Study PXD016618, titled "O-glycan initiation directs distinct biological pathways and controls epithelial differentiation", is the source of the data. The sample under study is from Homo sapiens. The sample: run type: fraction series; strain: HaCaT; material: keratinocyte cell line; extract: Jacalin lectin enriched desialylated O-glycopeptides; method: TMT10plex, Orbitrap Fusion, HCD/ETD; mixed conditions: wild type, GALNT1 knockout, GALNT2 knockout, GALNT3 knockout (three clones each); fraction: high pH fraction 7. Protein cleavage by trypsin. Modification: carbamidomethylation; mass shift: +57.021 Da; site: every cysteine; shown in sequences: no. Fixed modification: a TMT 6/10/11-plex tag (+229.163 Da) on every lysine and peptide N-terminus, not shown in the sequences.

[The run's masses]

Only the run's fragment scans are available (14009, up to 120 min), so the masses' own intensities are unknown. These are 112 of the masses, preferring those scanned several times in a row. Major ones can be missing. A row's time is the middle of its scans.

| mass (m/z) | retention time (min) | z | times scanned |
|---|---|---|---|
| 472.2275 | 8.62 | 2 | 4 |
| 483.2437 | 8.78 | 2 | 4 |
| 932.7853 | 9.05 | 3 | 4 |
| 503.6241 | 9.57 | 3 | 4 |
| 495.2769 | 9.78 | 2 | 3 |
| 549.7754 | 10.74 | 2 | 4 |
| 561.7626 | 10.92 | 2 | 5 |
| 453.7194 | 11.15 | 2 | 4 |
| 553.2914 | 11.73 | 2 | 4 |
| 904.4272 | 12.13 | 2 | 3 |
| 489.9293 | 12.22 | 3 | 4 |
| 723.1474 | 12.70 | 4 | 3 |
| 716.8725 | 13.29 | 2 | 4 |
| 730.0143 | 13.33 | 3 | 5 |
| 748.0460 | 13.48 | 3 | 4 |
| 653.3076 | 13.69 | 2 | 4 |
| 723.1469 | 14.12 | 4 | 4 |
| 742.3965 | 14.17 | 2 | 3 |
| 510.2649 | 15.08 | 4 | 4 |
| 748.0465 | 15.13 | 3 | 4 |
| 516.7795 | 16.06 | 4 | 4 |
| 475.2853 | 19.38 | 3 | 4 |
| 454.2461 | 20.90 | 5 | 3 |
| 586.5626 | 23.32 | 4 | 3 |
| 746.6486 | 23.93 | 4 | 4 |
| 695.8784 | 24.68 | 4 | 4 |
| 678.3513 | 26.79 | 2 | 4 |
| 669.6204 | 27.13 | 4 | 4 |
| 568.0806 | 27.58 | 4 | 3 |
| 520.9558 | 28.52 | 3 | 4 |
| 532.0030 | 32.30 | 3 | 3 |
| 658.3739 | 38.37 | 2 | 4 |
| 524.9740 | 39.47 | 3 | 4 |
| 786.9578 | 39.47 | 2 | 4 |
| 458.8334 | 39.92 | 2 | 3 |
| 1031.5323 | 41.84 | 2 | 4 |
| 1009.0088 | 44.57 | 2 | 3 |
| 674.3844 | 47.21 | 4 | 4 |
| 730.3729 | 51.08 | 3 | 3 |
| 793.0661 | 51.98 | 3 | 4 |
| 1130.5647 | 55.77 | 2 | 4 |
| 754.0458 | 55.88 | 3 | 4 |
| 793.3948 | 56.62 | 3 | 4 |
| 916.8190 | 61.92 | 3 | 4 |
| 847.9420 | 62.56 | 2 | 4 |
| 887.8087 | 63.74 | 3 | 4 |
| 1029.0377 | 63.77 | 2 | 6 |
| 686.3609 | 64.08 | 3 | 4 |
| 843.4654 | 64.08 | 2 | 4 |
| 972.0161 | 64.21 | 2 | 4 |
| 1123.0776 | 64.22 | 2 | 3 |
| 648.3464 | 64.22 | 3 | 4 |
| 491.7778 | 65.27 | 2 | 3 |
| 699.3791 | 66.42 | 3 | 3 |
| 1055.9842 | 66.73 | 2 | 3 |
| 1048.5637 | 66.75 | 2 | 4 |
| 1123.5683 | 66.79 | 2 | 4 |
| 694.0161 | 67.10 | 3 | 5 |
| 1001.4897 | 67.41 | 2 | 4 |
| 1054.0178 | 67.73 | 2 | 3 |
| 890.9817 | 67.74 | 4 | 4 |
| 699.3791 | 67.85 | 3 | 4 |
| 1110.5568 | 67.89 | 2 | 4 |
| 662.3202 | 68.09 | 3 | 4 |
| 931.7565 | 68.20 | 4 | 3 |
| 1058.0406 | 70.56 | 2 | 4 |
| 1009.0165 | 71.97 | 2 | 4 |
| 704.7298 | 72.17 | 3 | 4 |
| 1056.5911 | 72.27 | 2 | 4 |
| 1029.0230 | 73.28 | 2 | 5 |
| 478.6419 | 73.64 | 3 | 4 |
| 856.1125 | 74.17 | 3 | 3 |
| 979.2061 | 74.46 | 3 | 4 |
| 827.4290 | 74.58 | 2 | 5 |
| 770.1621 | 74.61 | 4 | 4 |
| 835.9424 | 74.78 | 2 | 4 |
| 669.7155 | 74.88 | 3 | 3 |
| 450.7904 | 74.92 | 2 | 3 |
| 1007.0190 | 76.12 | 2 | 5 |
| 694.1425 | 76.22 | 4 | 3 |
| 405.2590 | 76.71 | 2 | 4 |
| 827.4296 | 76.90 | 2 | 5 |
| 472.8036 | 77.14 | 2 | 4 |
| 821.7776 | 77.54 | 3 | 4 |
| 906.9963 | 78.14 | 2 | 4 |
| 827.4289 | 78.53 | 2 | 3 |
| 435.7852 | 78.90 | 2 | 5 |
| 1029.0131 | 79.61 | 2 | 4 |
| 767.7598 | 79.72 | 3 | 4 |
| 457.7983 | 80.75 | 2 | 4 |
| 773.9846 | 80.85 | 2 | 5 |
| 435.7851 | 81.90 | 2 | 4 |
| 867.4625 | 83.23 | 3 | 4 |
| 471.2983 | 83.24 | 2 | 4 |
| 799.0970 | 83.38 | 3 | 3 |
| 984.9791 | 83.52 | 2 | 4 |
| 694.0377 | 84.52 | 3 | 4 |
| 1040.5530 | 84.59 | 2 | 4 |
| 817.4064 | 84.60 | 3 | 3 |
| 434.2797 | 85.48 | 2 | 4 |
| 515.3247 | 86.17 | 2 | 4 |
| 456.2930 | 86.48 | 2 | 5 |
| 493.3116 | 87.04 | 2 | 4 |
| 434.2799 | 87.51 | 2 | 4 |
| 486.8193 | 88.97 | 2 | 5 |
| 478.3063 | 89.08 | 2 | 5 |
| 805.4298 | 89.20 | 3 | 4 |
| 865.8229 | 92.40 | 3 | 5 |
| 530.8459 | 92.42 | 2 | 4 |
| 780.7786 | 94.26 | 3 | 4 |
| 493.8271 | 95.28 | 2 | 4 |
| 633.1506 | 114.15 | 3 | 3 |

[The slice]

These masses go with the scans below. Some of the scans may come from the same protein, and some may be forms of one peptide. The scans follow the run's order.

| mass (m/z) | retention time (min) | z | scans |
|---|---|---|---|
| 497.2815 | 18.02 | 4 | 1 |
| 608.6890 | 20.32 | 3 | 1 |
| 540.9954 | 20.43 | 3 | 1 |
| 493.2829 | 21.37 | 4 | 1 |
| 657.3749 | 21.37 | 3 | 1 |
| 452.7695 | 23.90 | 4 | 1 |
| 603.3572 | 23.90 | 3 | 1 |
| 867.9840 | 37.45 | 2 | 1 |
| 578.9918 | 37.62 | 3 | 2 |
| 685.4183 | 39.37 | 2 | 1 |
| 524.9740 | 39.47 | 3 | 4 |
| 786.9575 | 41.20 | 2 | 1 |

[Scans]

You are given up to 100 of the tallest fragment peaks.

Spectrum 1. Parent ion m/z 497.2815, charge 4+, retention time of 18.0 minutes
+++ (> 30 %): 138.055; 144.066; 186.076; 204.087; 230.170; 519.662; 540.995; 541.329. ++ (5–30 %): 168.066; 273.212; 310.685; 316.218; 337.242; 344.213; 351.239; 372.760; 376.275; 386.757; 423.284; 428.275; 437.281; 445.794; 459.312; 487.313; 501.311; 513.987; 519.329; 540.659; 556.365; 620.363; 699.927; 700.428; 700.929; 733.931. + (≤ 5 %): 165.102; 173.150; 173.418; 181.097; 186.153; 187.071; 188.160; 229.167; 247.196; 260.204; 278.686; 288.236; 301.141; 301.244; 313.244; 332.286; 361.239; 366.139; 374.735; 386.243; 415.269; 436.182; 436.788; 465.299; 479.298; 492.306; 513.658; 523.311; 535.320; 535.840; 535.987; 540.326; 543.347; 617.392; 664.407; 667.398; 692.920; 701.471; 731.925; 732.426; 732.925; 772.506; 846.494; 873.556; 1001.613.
Proposed sequence: NKAT[Glycan:O-HexNAc1Hex1]QPM[Oxidation]K
Confidence in the match: high, 90%
Protein: Inactive C-alpha-formylglycine-generating enzyme 2 (SUMF2, Q8NBJ7)
What each peak is: 138.055 is HexNAc fragment oxonium | 144.066 is HexNAc fragment oxonium | 168.066 is HexNAc-2H2O oxonium | 186.076 is HexNAc-H2O oxonium | 204.087 is HexNAc oxonium | 230.170 is tag ion | 278.686 is y3-CH4SO++ | 310.685 is y3++ | 316.218 is a1 | 344.213 is b1 | 351.239 is b2++ | 366.139 is HexHexNAc oxonium | 376.275 is y1 | 386.757 is b3++ | 428.275 is b4-H2O++ | 437.281 is b4++ | 459.312 is y2-CH4SO | 492.306 is b5-H2O++ | 501.311 is b5++ | 523.311 is y2 | 540.995 is Y0+++ | 541.329 is b6-NH3++ | 556.365 is y3-CH4SO | 620.363 is y3 | 701.471 is b2 | 772.506 is b3 | 873.556 is b4 | 1001.613 is b5

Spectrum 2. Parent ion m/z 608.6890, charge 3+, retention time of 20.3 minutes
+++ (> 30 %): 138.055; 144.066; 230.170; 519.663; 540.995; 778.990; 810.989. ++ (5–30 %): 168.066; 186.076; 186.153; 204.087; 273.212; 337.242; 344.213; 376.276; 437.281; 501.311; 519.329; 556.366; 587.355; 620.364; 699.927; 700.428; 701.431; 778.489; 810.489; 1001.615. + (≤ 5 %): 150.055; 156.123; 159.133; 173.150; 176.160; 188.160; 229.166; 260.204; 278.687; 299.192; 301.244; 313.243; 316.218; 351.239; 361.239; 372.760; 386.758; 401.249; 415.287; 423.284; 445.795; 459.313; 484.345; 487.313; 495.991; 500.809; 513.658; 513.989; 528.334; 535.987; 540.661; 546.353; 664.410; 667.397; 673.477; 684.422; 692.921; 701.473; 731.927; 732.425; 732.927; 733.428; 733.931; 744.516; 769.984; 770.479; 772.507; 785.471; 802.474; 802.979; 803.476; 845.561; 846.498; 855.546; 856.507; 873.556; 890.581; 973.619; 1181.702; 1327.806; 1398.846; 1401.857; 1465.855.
Proposed sequence: NKAT[Glycan:O-HexNAc1]QPM[Oxidation]K
Confidence in the match: high, 90%
Protein: Inactive C-alpha-formylglycine-generating enzyme 2 (SUMF2, Q8NBJ7)
What each peak is: 138.055 is HexNAc fragment oxonium | 144.066 is HexNAc fragment oxonium | 168.066 is HexNAc-2H2O oxonium | 186.076 is HexNAc-H2O oxonium | 204.087 is HexNAc oxonium | 230.170 is tag ion | 316.218 is a1 | 344.213 is b1 | 351.239 is b2++ | 376.276 is y1 | 386.758 is b3++ | 437.281 is b4++ | 459.313 is y2-CH4SO | 501.311 is b5++ | 540.995 is Y0+++ | 556.366 is y3-CH4SO | 587.355 is parent-CH4SO+++ | 620.364 is y3 | 673.477 is a2 | 684.422 is y4-CH4SO | 701.473 is b2 | 744.516 is a3 | 772.507 is b3 | 785.471 is y5-CH4SO | 810.989 is Y0++ | 845.561 is a4 | 855.546 is b4-H2O | 856.507 is y6-CH4SO | 873.556 is b4 | 973.619 is a5 | 1001.615 is b5 | 1181.702 is b7-CH4SO

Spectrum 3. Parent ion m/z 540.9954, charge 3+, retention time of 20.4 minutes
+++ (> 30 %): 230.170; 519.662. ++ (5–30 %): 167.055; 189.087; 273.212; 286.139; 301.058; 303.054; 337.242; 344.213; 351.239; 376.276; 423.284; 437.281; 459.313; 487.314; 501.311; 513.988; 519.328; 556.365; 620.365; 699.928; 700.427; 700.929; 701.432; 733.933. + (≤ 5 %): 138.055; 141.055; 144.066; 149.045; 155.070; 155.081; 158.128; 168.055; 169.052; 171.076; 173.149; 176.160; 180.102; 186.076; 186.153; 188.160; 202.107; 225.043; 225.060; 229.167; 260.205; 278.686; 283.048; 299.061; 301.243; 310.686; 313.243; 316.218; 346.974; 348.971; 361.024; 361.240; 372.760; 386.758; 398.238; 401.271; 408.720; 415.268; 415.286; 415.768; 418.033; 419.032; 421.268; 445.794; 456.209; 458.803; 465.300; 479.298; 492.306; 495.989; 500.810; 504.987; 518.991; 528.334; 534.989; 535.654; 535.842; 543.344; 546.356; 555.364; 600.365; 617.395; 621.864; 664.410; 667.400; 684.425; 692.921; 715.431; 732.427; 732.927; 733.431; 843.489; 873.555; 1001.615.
Proposed sequence: NKATQPM[Oxidation]K
Confidence in the match: high, 90%
Protein: Inactive C-alpha-formylglycine-generating enzyme 2 (SUMF2, Q8NBJ7)
What each peak is: 230.170 is tag ion | 278.686 is y3-CH4SO++ | 310.686 is y3++ | 316.218 is a1 | 344.213 is b1 | 351.239 is b2++ | 376.276 is y1 | 386.758 is b3++ | 437.281 is b4++ | 459.313 is y2-CH4SO | 492.306 is b5-H2O++ | 501.311 is b5++ | 519.662 is parent-CH4SO+++ | 534.989 is parent-H2O+++ | 556.365 is y3-CH4SO | 620.365 is y3 | 684.425 is y4-CH4SO | 873.555 is b4 | 1001.615 is b5

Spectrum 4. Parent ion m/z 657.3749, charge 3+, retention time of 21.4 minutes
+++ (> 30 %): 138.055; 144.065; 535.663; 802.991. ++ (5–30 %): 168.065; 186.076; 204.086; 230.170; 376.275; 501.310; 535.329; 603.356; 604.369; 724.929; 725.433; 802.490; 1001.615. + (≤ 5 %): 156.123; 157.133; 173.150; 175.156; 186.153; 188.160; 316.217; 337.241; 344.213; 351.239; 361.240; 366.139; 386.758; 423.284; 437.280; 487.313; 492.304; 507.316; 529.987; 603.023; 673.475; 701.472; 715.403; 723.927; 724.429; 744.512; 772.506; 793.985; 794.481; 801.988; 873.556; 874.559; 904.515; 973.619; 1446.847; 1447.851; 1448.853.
Proposed sequence: NKAT[Glycan:O-HexNAc1Hex1]QPMK
Confidence in the match: high, 90%
Protein: Inactive C-alpha-formylglycine-generating enzyme 2 (SUMF2, Q8NBJ7)
What each peak is: 138.055 is HexNAc fragment oxonium | 144.065 is HexNAc fragment oxonium | 168.065 is HexNAc-2H2O oxonium | 186.076 is HexNAc-H2O oxonium | 204.086 is HexNAc oxonium | 230.170 is tag ion | 316.217 is a1 | 344.213 is b1 | 351.239 is b2++ | 366.139 is HexHexNAc oxonium | 376.275 is y1 | 386.758 is b3++ | 437.280 is b4++ | 492.304 is b5-H2O++ | 501.310 is b5++ | 507.316 is y2 | 535.663 is Y0+++ | 603.356 is Y1+++ | 604.369 is y3 | 673.475 is a2 | 701.472 is b2 | 715.403 is y4-NH3 | 744.512 is a3 | 772.506 is b3 | 802.991 is Y0++ | 873.556 is b4 | 874.559 is b4 13C | 904.515 is y6 | 973.619 is a5 | 1001.615 is b5

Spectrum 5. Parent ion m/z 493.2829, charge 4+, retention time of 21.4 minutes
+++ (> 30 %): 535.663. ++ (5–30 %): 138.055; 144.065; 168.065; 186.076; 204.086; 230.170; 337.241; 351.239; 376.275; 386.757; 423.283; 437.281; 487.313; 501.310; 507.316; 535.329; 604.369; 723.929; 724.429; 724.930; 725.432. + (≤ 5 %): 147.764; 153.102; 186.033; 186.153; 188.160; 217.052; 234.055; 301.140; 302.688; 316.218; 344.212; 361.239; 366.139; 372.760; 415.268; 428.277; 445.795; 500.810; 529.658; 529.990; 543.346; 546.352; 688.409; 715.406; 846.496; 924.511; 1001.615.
Proposed sequence: NKAT[Glycan:O-HexNAc1Hex1]QPMK
Confidence in the match: high, 90%
Protein: Inactive C-alpha-formylglycine-generating enzyme 2 (SUMF2, Q8NBJ7)
What each peak is: 138.055 is HexNAc fragment oxonium | 144.065 is HexNAc fragment oxonium | 168.065 is HexNAc-2H2O oxonium | 186.076 is HexNAc-H2O oxonium | 204.086 is HexNAc oxonium | 230.170 is tag ion | 302.688 is y3++ | 316.218 is a1 | 344.212 is b1 | 351.239 is b2++ | 366.139 is HexHexNAc oxonium | 376.275 is y1 | 386.757 is b3++ | 428.277 is b4-H2O++ | 437.281 is b4++ | 501.310 is b5++ | 507.316 is y2 | 535.663 is Y0+++ | 604.369 is y3 | 715.406 is y4-NH3 | 1001.615 is b5

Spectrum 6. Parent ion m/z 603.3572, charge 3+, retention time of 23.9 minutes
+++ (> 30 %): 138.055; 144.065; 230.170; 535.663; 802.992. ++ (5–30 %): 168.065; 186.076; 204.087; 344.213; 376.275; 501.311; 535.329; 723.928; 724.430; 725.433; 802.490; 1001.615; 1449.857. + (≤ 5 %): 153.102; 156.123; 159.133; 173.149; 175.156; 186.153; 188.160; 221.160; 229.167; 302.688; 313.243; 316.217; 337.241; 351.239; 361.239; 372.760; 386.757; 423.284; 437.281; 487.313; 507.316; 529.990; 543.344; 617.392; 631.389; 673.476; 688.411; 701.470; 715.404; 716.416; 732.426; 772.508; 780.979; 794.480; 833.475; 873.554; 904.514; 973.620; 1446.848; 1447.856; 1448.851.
Proposed sequence: NKAT[Glycan:O-HexNAc1]QPMK
Confidence in the match: high, 90%
Protein: Inactive C-alpha-formylglycine-generating enzyme 2 (SUMF2, Q8NBJ7)
What each peak is: 138.055 is HexNAc fragment oxonium | 144.065 is HexNAc fragment oxonium | 168.065 is HexNAc-2H2O oxonium | 186.076 is HexNAc-H2O oxonium | 204.087 is HexNAc oxonium | 230.170 is tag ion | 302.688 is y3++ | 316.217 is a1 | 344.213 is b1 | 351.239 is b2++ | 376.275 is y1 | 386.757 is b3++ | 437.281 is b4++ | 501.311 is b5++ | 507.316 is y2 | 535.663 is Y0+++ | 631.389 is y7++ | 673.476 is a2 | 701.470 is b2 | 715.404 is y4-NH3 | 732.426 is y4 | 772.508 is b3 | 802.992 is Y0++ | 833.475 is y5 | 873.554 is b4 | 904.514 is y6 | 973.620 is a5 | 1001.615 is b5

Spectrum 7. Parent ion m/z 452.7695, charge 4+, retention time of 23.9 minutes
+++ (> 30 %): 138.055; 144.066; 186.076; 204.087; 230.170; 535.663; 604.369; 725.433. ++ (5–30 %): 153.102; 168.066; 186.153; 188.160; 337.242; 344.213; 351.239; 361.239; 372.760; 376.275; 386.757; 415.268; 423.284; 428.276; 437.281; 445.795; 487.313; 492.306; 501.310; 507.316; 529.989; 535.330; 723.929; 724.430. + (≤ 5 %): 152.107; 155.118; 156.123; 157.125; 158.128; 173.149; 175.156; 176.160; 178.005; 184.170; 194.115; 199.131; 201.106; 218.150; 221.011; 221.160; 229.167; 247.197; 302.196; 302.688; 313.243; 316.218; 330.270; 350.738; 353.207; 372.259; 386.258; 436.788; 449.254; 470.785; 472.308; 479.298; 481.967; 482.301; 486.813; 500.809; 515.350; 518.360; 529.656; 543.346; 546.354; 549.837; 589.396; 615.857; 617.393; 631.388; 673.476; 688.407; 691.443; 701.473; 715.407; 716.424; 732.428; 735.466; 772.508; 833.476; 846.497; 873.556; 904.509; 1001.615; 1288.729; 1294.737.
Proposed sequence: NKAT[Glycan:O-HexNAc1]QPMK
Confidence in the match: high, 90%
Protein: Inactive C-alpha-formylglycine-generating enzyme 2 (SUMF2, Q8NBJ7)
What each peak is: 138.055 is HexNAc fragment oxonium | 144.066 is HexNAc fragment oxonium | 168.066 is HexNAc-2H2O oxonium | 186.076 is HexNAc-H2O oxonium | 204.087 is HexNAc oxonium | 230.170 is tag ion | 302.688 is y3++ | 316.218 is a1 | 344.213 is b1 | 351.239 is b2++ | 376.275 is y1 | 386.757 is b3++ | 428.276 is b4-H2O++ | 437.281 is b4++ | 492.306 is b5-H2O++ | 501.310 is b5++ | 507.316 is y2 | 535.663 is Y0+++ | 549.837 is b6++ | 604.369 is y3 | 631.388 is y7++ | 673.476 is a2 | 701.473 is b2 | 715.407 is y4-NH3 | 732.428 is y4 | 772.508 is b3 | 833.476 is y5 | 873.556 is b4 | 904.509 is y6 | 1001.615 is b5

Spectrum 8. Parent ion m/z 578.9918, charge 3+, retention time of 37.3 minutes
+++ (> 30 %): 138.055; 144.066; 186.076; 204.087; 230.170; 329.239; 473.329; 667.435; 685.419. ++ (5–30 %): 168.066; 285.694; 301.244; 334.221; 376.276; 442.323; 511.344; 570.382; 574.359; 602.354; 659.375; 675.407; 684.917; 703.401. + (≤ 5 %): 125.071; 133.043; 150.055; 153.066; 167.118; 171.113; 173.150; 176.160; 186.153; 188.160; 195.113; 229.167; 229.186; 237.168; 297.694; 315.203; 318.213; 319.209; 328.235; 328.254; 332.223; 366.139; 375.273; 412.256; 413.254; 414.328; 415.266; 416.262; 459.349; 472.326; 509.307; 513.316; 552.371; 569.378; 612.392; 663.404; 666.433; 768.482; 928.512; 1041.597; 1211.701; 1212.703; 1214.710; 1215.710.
Proposed sequence: VLCT[Glycan:O-HexNAc1Hex1]PPPK
Confidence in the match: high, 90%
Protein: Membrane cofactor protein (CD46, P15529)
What each peak is: 133.043 is imm. C(cam) | 138.055 is HexNAc fragment oxonium | 144.066 is HexNAc fragment oxonium | 167.118 is PP-CO internal | 168.066 is HexNAc-2H2O oxonium | 186.076 is HexNAc-H2O oxonium | 195.113 is PP internal | 204.087 is HexNAc oxonium | 230.170 is tag ion | 237.168 is y2++ | 285.694 is y3++ | 301.244 is a1 | 329.239 is b1 | 334.221 is y4++ | 366.139 is HexHexNAc oxonium | 376.276 is y1 | 414.328 is a2 | 442.323 is b2 | 473.329 is y2 | 552.371 is y3-H2O | 570.382 is y3 | 574.359 is a3 | 602.354 is b3 | 667.435 is y4 | 675.407 is a4 | 685.419 is Y0++ | 703.401 is b4 | 768.482 is y5 | 928.512 is y6 | 1041.597 is y7

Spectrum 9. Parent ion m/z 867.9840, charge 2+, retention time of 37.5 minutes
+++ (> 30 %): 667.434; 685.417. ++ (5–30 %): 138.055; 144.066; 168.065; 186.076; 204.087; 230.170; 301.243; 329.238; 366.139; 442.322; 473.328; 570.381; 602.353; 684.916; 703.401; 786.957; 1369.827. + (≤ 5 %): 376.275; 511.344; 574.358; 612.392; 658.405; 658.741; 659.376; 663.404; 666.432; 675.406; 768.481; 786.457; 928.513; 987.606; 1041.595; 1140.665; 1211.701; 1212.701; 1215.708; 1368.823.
Proposed sequence: VLCT[Glycan:O-HexNAc1Hex1]PPPK
Confidence in the match: high, 90%
Protein: Membrane cofactor protein (CD46, P15529)
What each peak is: 138.055 is HexNAc fragment oxonium | 144.066 is HexNAc fragment oxonium | 168.065 is HexNAc-2H2O oxonium | 186.076 is HexNAc-H2O oxonium | 204.087 is HexNAc oxonium | 230.170 is tag ion | 301.243 is a1 | 329.238 is b1 | 366.139 is HexHexNAc oxonium | 376.275 is y1 | 442.322 is b2 | 473.328 is y2 | 570.381 is y3 | 574.358 is a3 | 602.353 is b3 | 667.434 is y4 | 675.406 is a4 | 685.417 is Y0++ | 703.401 is b4 | 768.481 is y5 | 786.957 is Y1++ | 928.513 is y6 | 1041.595 is y7 | 1369.827 is Y0

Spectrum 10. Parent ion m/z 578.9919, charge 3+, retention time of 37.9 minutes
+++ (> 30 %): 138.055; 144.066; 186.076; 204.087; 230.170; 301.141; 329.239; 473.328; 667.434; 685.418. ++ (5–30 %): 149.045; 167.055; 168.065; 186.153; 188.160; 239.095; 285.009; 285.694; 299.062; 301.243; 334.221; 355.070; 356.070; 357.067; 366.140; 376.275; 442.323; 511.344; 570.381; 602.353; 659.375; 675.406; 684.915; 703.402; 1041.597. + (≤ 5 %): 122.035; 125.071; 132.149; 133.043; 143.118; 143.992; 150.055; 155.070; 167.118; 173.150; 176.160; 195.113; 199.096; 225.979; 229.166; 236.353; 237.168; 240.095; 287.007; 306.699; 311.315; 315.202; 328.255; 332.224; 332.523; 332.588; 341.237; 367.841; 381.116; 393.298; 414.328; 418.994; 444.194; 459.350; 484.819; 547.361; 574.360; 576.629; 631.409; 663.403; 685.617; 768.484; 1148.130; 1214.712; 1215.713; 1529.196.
Proposed sequence: VLCT[Glycan:O-HexNAc1Hex1]PPPK
Confidence in the match: high, 90%
Protein: Membrane cofactor protein (CD46, P15529)
What each peak is: 133.043 is imm. C(cam) | 138.055 is HexNAc fragment oxonium | 144.066 is HexNAc fragment oxonium | 167.118 is PP-CO internal | 168.065 is HexNAc-2H2O oxonium | 186.076 is HexNAc-H2O oxonium | 195.113 is PP internal | 204.087 is HexNAc oxonium | 230.170 is tag ion | 237.168 is y2++ | 285.694 is y3++ | 301.243 is a1 | 329.239 is b1 | 334.221 is y4++ | 366.140 is HexHexNAc oxonium | 376.275 is y1 | 414.328 is a2 | 442.323 is b2 | 473.328 is y2 | 570.381 is y3 | 574.360 is a3 | 602.353 is b3 | 667.434 is y4 | 675.406 is a4 | 685.418 is Y0++ | 703.402 is b4 | 768.484 is y5 | 1041.597 is y7

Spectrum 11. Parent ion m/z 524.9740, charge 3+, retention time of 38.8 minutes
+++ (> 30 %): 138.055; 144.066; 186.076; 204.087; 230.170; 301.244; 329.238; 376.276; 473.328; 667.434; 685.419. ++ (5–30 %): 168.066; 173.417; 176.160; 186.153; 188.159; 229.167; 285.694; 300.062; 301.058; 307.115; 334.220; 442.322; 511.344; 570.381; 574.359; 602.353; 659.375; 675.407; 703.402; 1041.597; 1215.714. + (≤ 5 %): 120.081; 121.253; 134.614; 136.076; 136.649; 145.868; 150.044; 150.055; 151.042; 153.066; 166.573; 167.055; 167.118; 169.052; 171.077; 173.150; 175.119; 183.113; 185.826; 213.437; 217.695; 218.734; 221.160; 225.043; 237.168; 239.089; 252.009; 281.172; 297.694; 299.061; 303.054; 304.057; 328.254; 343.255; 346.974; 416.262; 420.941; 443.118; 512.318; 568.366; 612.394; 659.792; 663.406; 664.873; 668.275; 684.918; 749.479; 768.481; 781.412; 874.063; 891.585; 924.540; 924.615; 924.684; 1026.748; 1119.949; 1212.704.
Proposed sequence: VLCT[Glycan:O-HexNAc1]PPPK
Confidence in the match: high, 90%
Protein: Membrane cofactor protein (CD46, P15529)
What each peak is: 138.055 is HexNAc fragment oxonium | 144.066 is HexNAc fragment oxonium | 168.066 is HexNAc-2H2O oxonium | 186.076 is HexNAc-H2O oxonium | 204.087 is HexNAc oxonium | 230.170 is tag ion | 237.168 is y2++ | 285.694 is y3++ | 301.244 is a1 | 329.238 is b1 | 334.220 is y4++ | 376.276 is y1 | 442.322 is b2 | 473.328 is y2 | 570.381 is y3 | 574.359 is a3 | 602.353 is b3 | 667.434 is y4 | 675.407 is a4 | 685.419 is Y0++ | 703.402 is b4 | 768.481 is y5 | 1041.597 is y7

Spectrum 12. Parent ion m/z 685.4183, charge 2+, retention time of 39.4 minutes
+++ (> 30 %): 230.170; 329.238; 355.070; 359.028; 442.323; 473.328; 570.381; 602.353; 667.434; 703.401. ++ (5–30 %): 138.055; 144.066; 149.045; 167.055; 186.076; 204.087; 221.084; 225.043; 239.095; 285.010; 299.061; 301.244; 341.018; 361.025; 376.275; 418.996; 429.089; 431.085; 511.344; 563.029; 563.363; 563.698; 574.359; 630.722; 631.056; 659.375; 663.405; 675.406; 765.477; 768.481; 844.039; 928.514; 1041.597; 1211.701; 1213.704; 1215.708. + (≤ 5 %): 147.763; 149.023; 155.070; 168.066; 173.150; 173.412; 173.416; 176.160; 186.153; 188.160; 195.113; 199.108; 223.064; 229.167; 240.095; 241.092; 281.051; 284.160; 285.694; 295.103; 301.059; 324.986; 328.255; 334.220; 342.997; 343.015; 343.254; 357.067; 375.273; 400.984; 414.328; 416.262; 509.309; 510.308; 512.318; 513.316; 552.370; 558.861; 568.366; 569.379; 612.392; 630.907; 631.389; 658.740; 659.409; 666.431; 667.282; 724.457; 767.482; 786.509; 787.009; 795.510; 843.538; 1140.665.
Proposed sequence: VLCTPPPK
Confidence in the match: very high, 99%
Protein: Membrane cofactor protein (CD46, P15529)
What each peak is: 230.170 is tag ion | 301.244 is a1 | 329.238 is b1 | 334.220 is y4++ | 376.275 is y1 | 414.328 is a2 | 442.323 is b2 | 473.328 is y2 | 552.370 is y3-H2O | 570.381 is y3 | 574.359 is a3 | 602.353 is b3 | 667.434 is y4 | 675.406 is a4 | 703.401 is b4 | 768.481 is y5 | 928.514 is y6 | 1041.597 is y7

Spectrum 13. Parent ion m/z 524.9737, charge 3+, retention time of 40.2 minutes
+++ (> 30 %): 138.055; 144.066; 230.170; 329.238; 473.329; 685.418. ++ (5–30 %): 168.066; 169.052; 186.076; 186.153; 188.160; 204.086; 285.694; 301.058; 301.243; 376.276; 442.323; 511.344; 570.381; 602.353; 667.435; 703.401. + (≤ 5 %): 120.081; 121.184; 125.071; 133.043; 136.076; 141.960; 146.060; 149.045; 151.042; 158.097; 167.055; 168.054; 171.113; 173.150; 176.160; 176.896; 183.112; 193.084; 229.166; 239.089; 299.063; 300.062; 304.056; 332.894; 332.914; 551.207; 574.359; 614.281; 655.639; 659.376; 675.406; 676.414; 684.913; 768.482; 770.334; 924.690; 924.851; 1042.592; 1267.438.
Proposed sequence: VLCT[Glycan:O-HexNAc1]PPPK
Confidence in the match: high, 90%
Protein: Membrane cofactor protein (CD46, P15529)
What each peak is: 133.043 is imm. C(cam) | 138.055 is HexNAc fragment oxonium | 144.066 is HexNAc fragment oxonium | 168.066 is HexNAc-2H2O oxonium | 186.076 is HexNAc-H2O oxonium | 204.086 is HexNAc oxonium | 230.170 is tag ion | 285.694 is y3++ | 301.243 is a1 | 329.238 is b1 | 376.276 is y1 | 442.323 is b2 | 473.329 is y2 | 570.381 is y3 | 574.359 is a3 | 602.353 is b3 | 667.435 is y4 | 675.406 is a4 | 685.418 is Y0++ | 703.401 is b4 | 768.482 is y5

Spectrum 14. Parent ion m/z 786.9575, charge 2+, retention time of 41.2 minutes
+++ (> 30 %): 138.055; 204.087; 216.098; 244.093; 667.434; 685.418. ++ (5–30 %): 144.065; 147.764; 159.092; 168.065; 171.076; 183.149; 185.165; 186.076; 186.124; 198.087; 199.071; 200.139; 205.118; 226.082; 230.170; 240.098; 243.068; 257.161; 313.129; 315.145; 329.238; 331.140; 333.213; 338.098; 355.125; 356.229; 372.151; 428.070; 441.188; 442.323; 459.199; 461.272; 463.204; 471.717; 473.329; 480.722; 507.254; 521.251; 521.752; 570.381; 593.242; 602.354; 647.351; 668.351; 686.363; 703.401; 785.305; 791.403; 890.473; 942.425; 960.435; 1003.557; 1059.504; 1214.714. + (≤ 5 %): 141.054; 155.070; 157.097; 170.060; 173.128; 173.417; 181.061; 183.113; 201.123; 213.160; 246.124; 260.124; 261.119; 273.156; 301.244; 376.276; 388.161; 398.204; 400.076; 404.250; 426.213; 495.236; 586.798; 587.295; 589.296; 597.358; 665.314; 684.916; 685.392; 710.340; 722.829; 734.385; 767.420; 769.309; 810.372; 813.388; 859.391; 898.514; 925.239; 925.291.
Proposed sequence: VLCT[Glycan:O-HexNAc1]PPPK
Confidence in the match: high, 90%
Protein: Membrane cofactor protein (CD46, P15529)
What each peak is: 138.055 is HexNAc fragment oxonium | 144.065 is HexNAc fragment oxonium | 168.065 is HexNAc-2H2O oxonium | 186.076 is HexNAc-H2O oxonium | 204.087 is HexNAc oxonium | 230.170 is tag ion | 301.244 is a1 | 329.238 is b1 | 376.276 is y1 | 442.323 is b2 | 473.329 is y2 | 570.381 is y3 | 602.354 is b3 | 667.434 is y4 | 685.392 is b4-H2O | 685.418 is Y0++ | 703.401 is b4

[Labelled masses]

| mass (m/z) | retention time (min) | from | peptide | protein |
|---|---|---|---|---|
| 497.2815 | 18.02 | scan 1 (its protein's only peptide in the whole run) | NKAT[Glycan:O-HexNAc1Hex1]QPM[Oxidation]K | SUMF2 (rests on one peptide) |
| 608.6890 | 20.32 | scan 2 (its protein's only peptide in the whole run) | NKAT[Glycan:O-HexNAc1]QPM[Oxidation]K | SUMF2 (rests on one peptide) |
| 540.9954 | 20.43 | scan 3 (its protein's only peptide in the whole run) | NKATQPM[Oxidation]K | SUMF2 (rests on one peptide) |
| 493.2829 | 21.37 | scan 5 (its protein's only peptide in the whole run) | NKAT[Glycan:O-HexNAc1Hex1]QPMK | SUMF2 (rests on one peptide) |
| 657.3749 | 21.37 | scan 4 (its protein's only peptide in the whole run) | NKAT[Glycan:O-HexNAc1Hex1]QPMK | SUMF2 (rests on one peptide) |
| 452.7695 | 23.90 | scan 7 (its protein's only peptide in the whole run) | NKAT[Glycan:O-HexNAc1]QPMK | SUMF2 (rests on one peptide) |
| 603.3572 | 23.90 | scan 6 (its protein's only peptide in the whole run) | NKAT[Glycan:O-HexNAc1]QPMK | SUMF2 (rests on one peptide) |
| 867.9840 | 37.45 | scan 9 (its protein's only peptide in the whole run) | VLCT[Glycan:O-HexNAc1Hex1]PPPK | CD46 (rests on one peptide) |
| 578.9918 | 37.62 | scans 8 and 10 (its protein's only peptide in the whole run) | VLCT[Glycan:O-HexNAc1Hex1]PPPK | CD46 (rests on one peptide) |
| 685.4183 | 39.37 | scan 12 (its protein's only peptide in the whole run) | VLCTPPPK | CD46 (rests on one peptide) |
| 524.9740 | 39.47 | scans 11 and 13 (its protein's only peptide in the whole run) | VLCT[Glycan:O-HexNAc1]PPPK | CD46 (rests on one peptide) |
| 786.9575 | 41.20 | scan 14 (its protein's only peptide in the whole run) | VLCT[Glycan:O-HexNAc1]PPPK | CD46 (rests on one peptide) |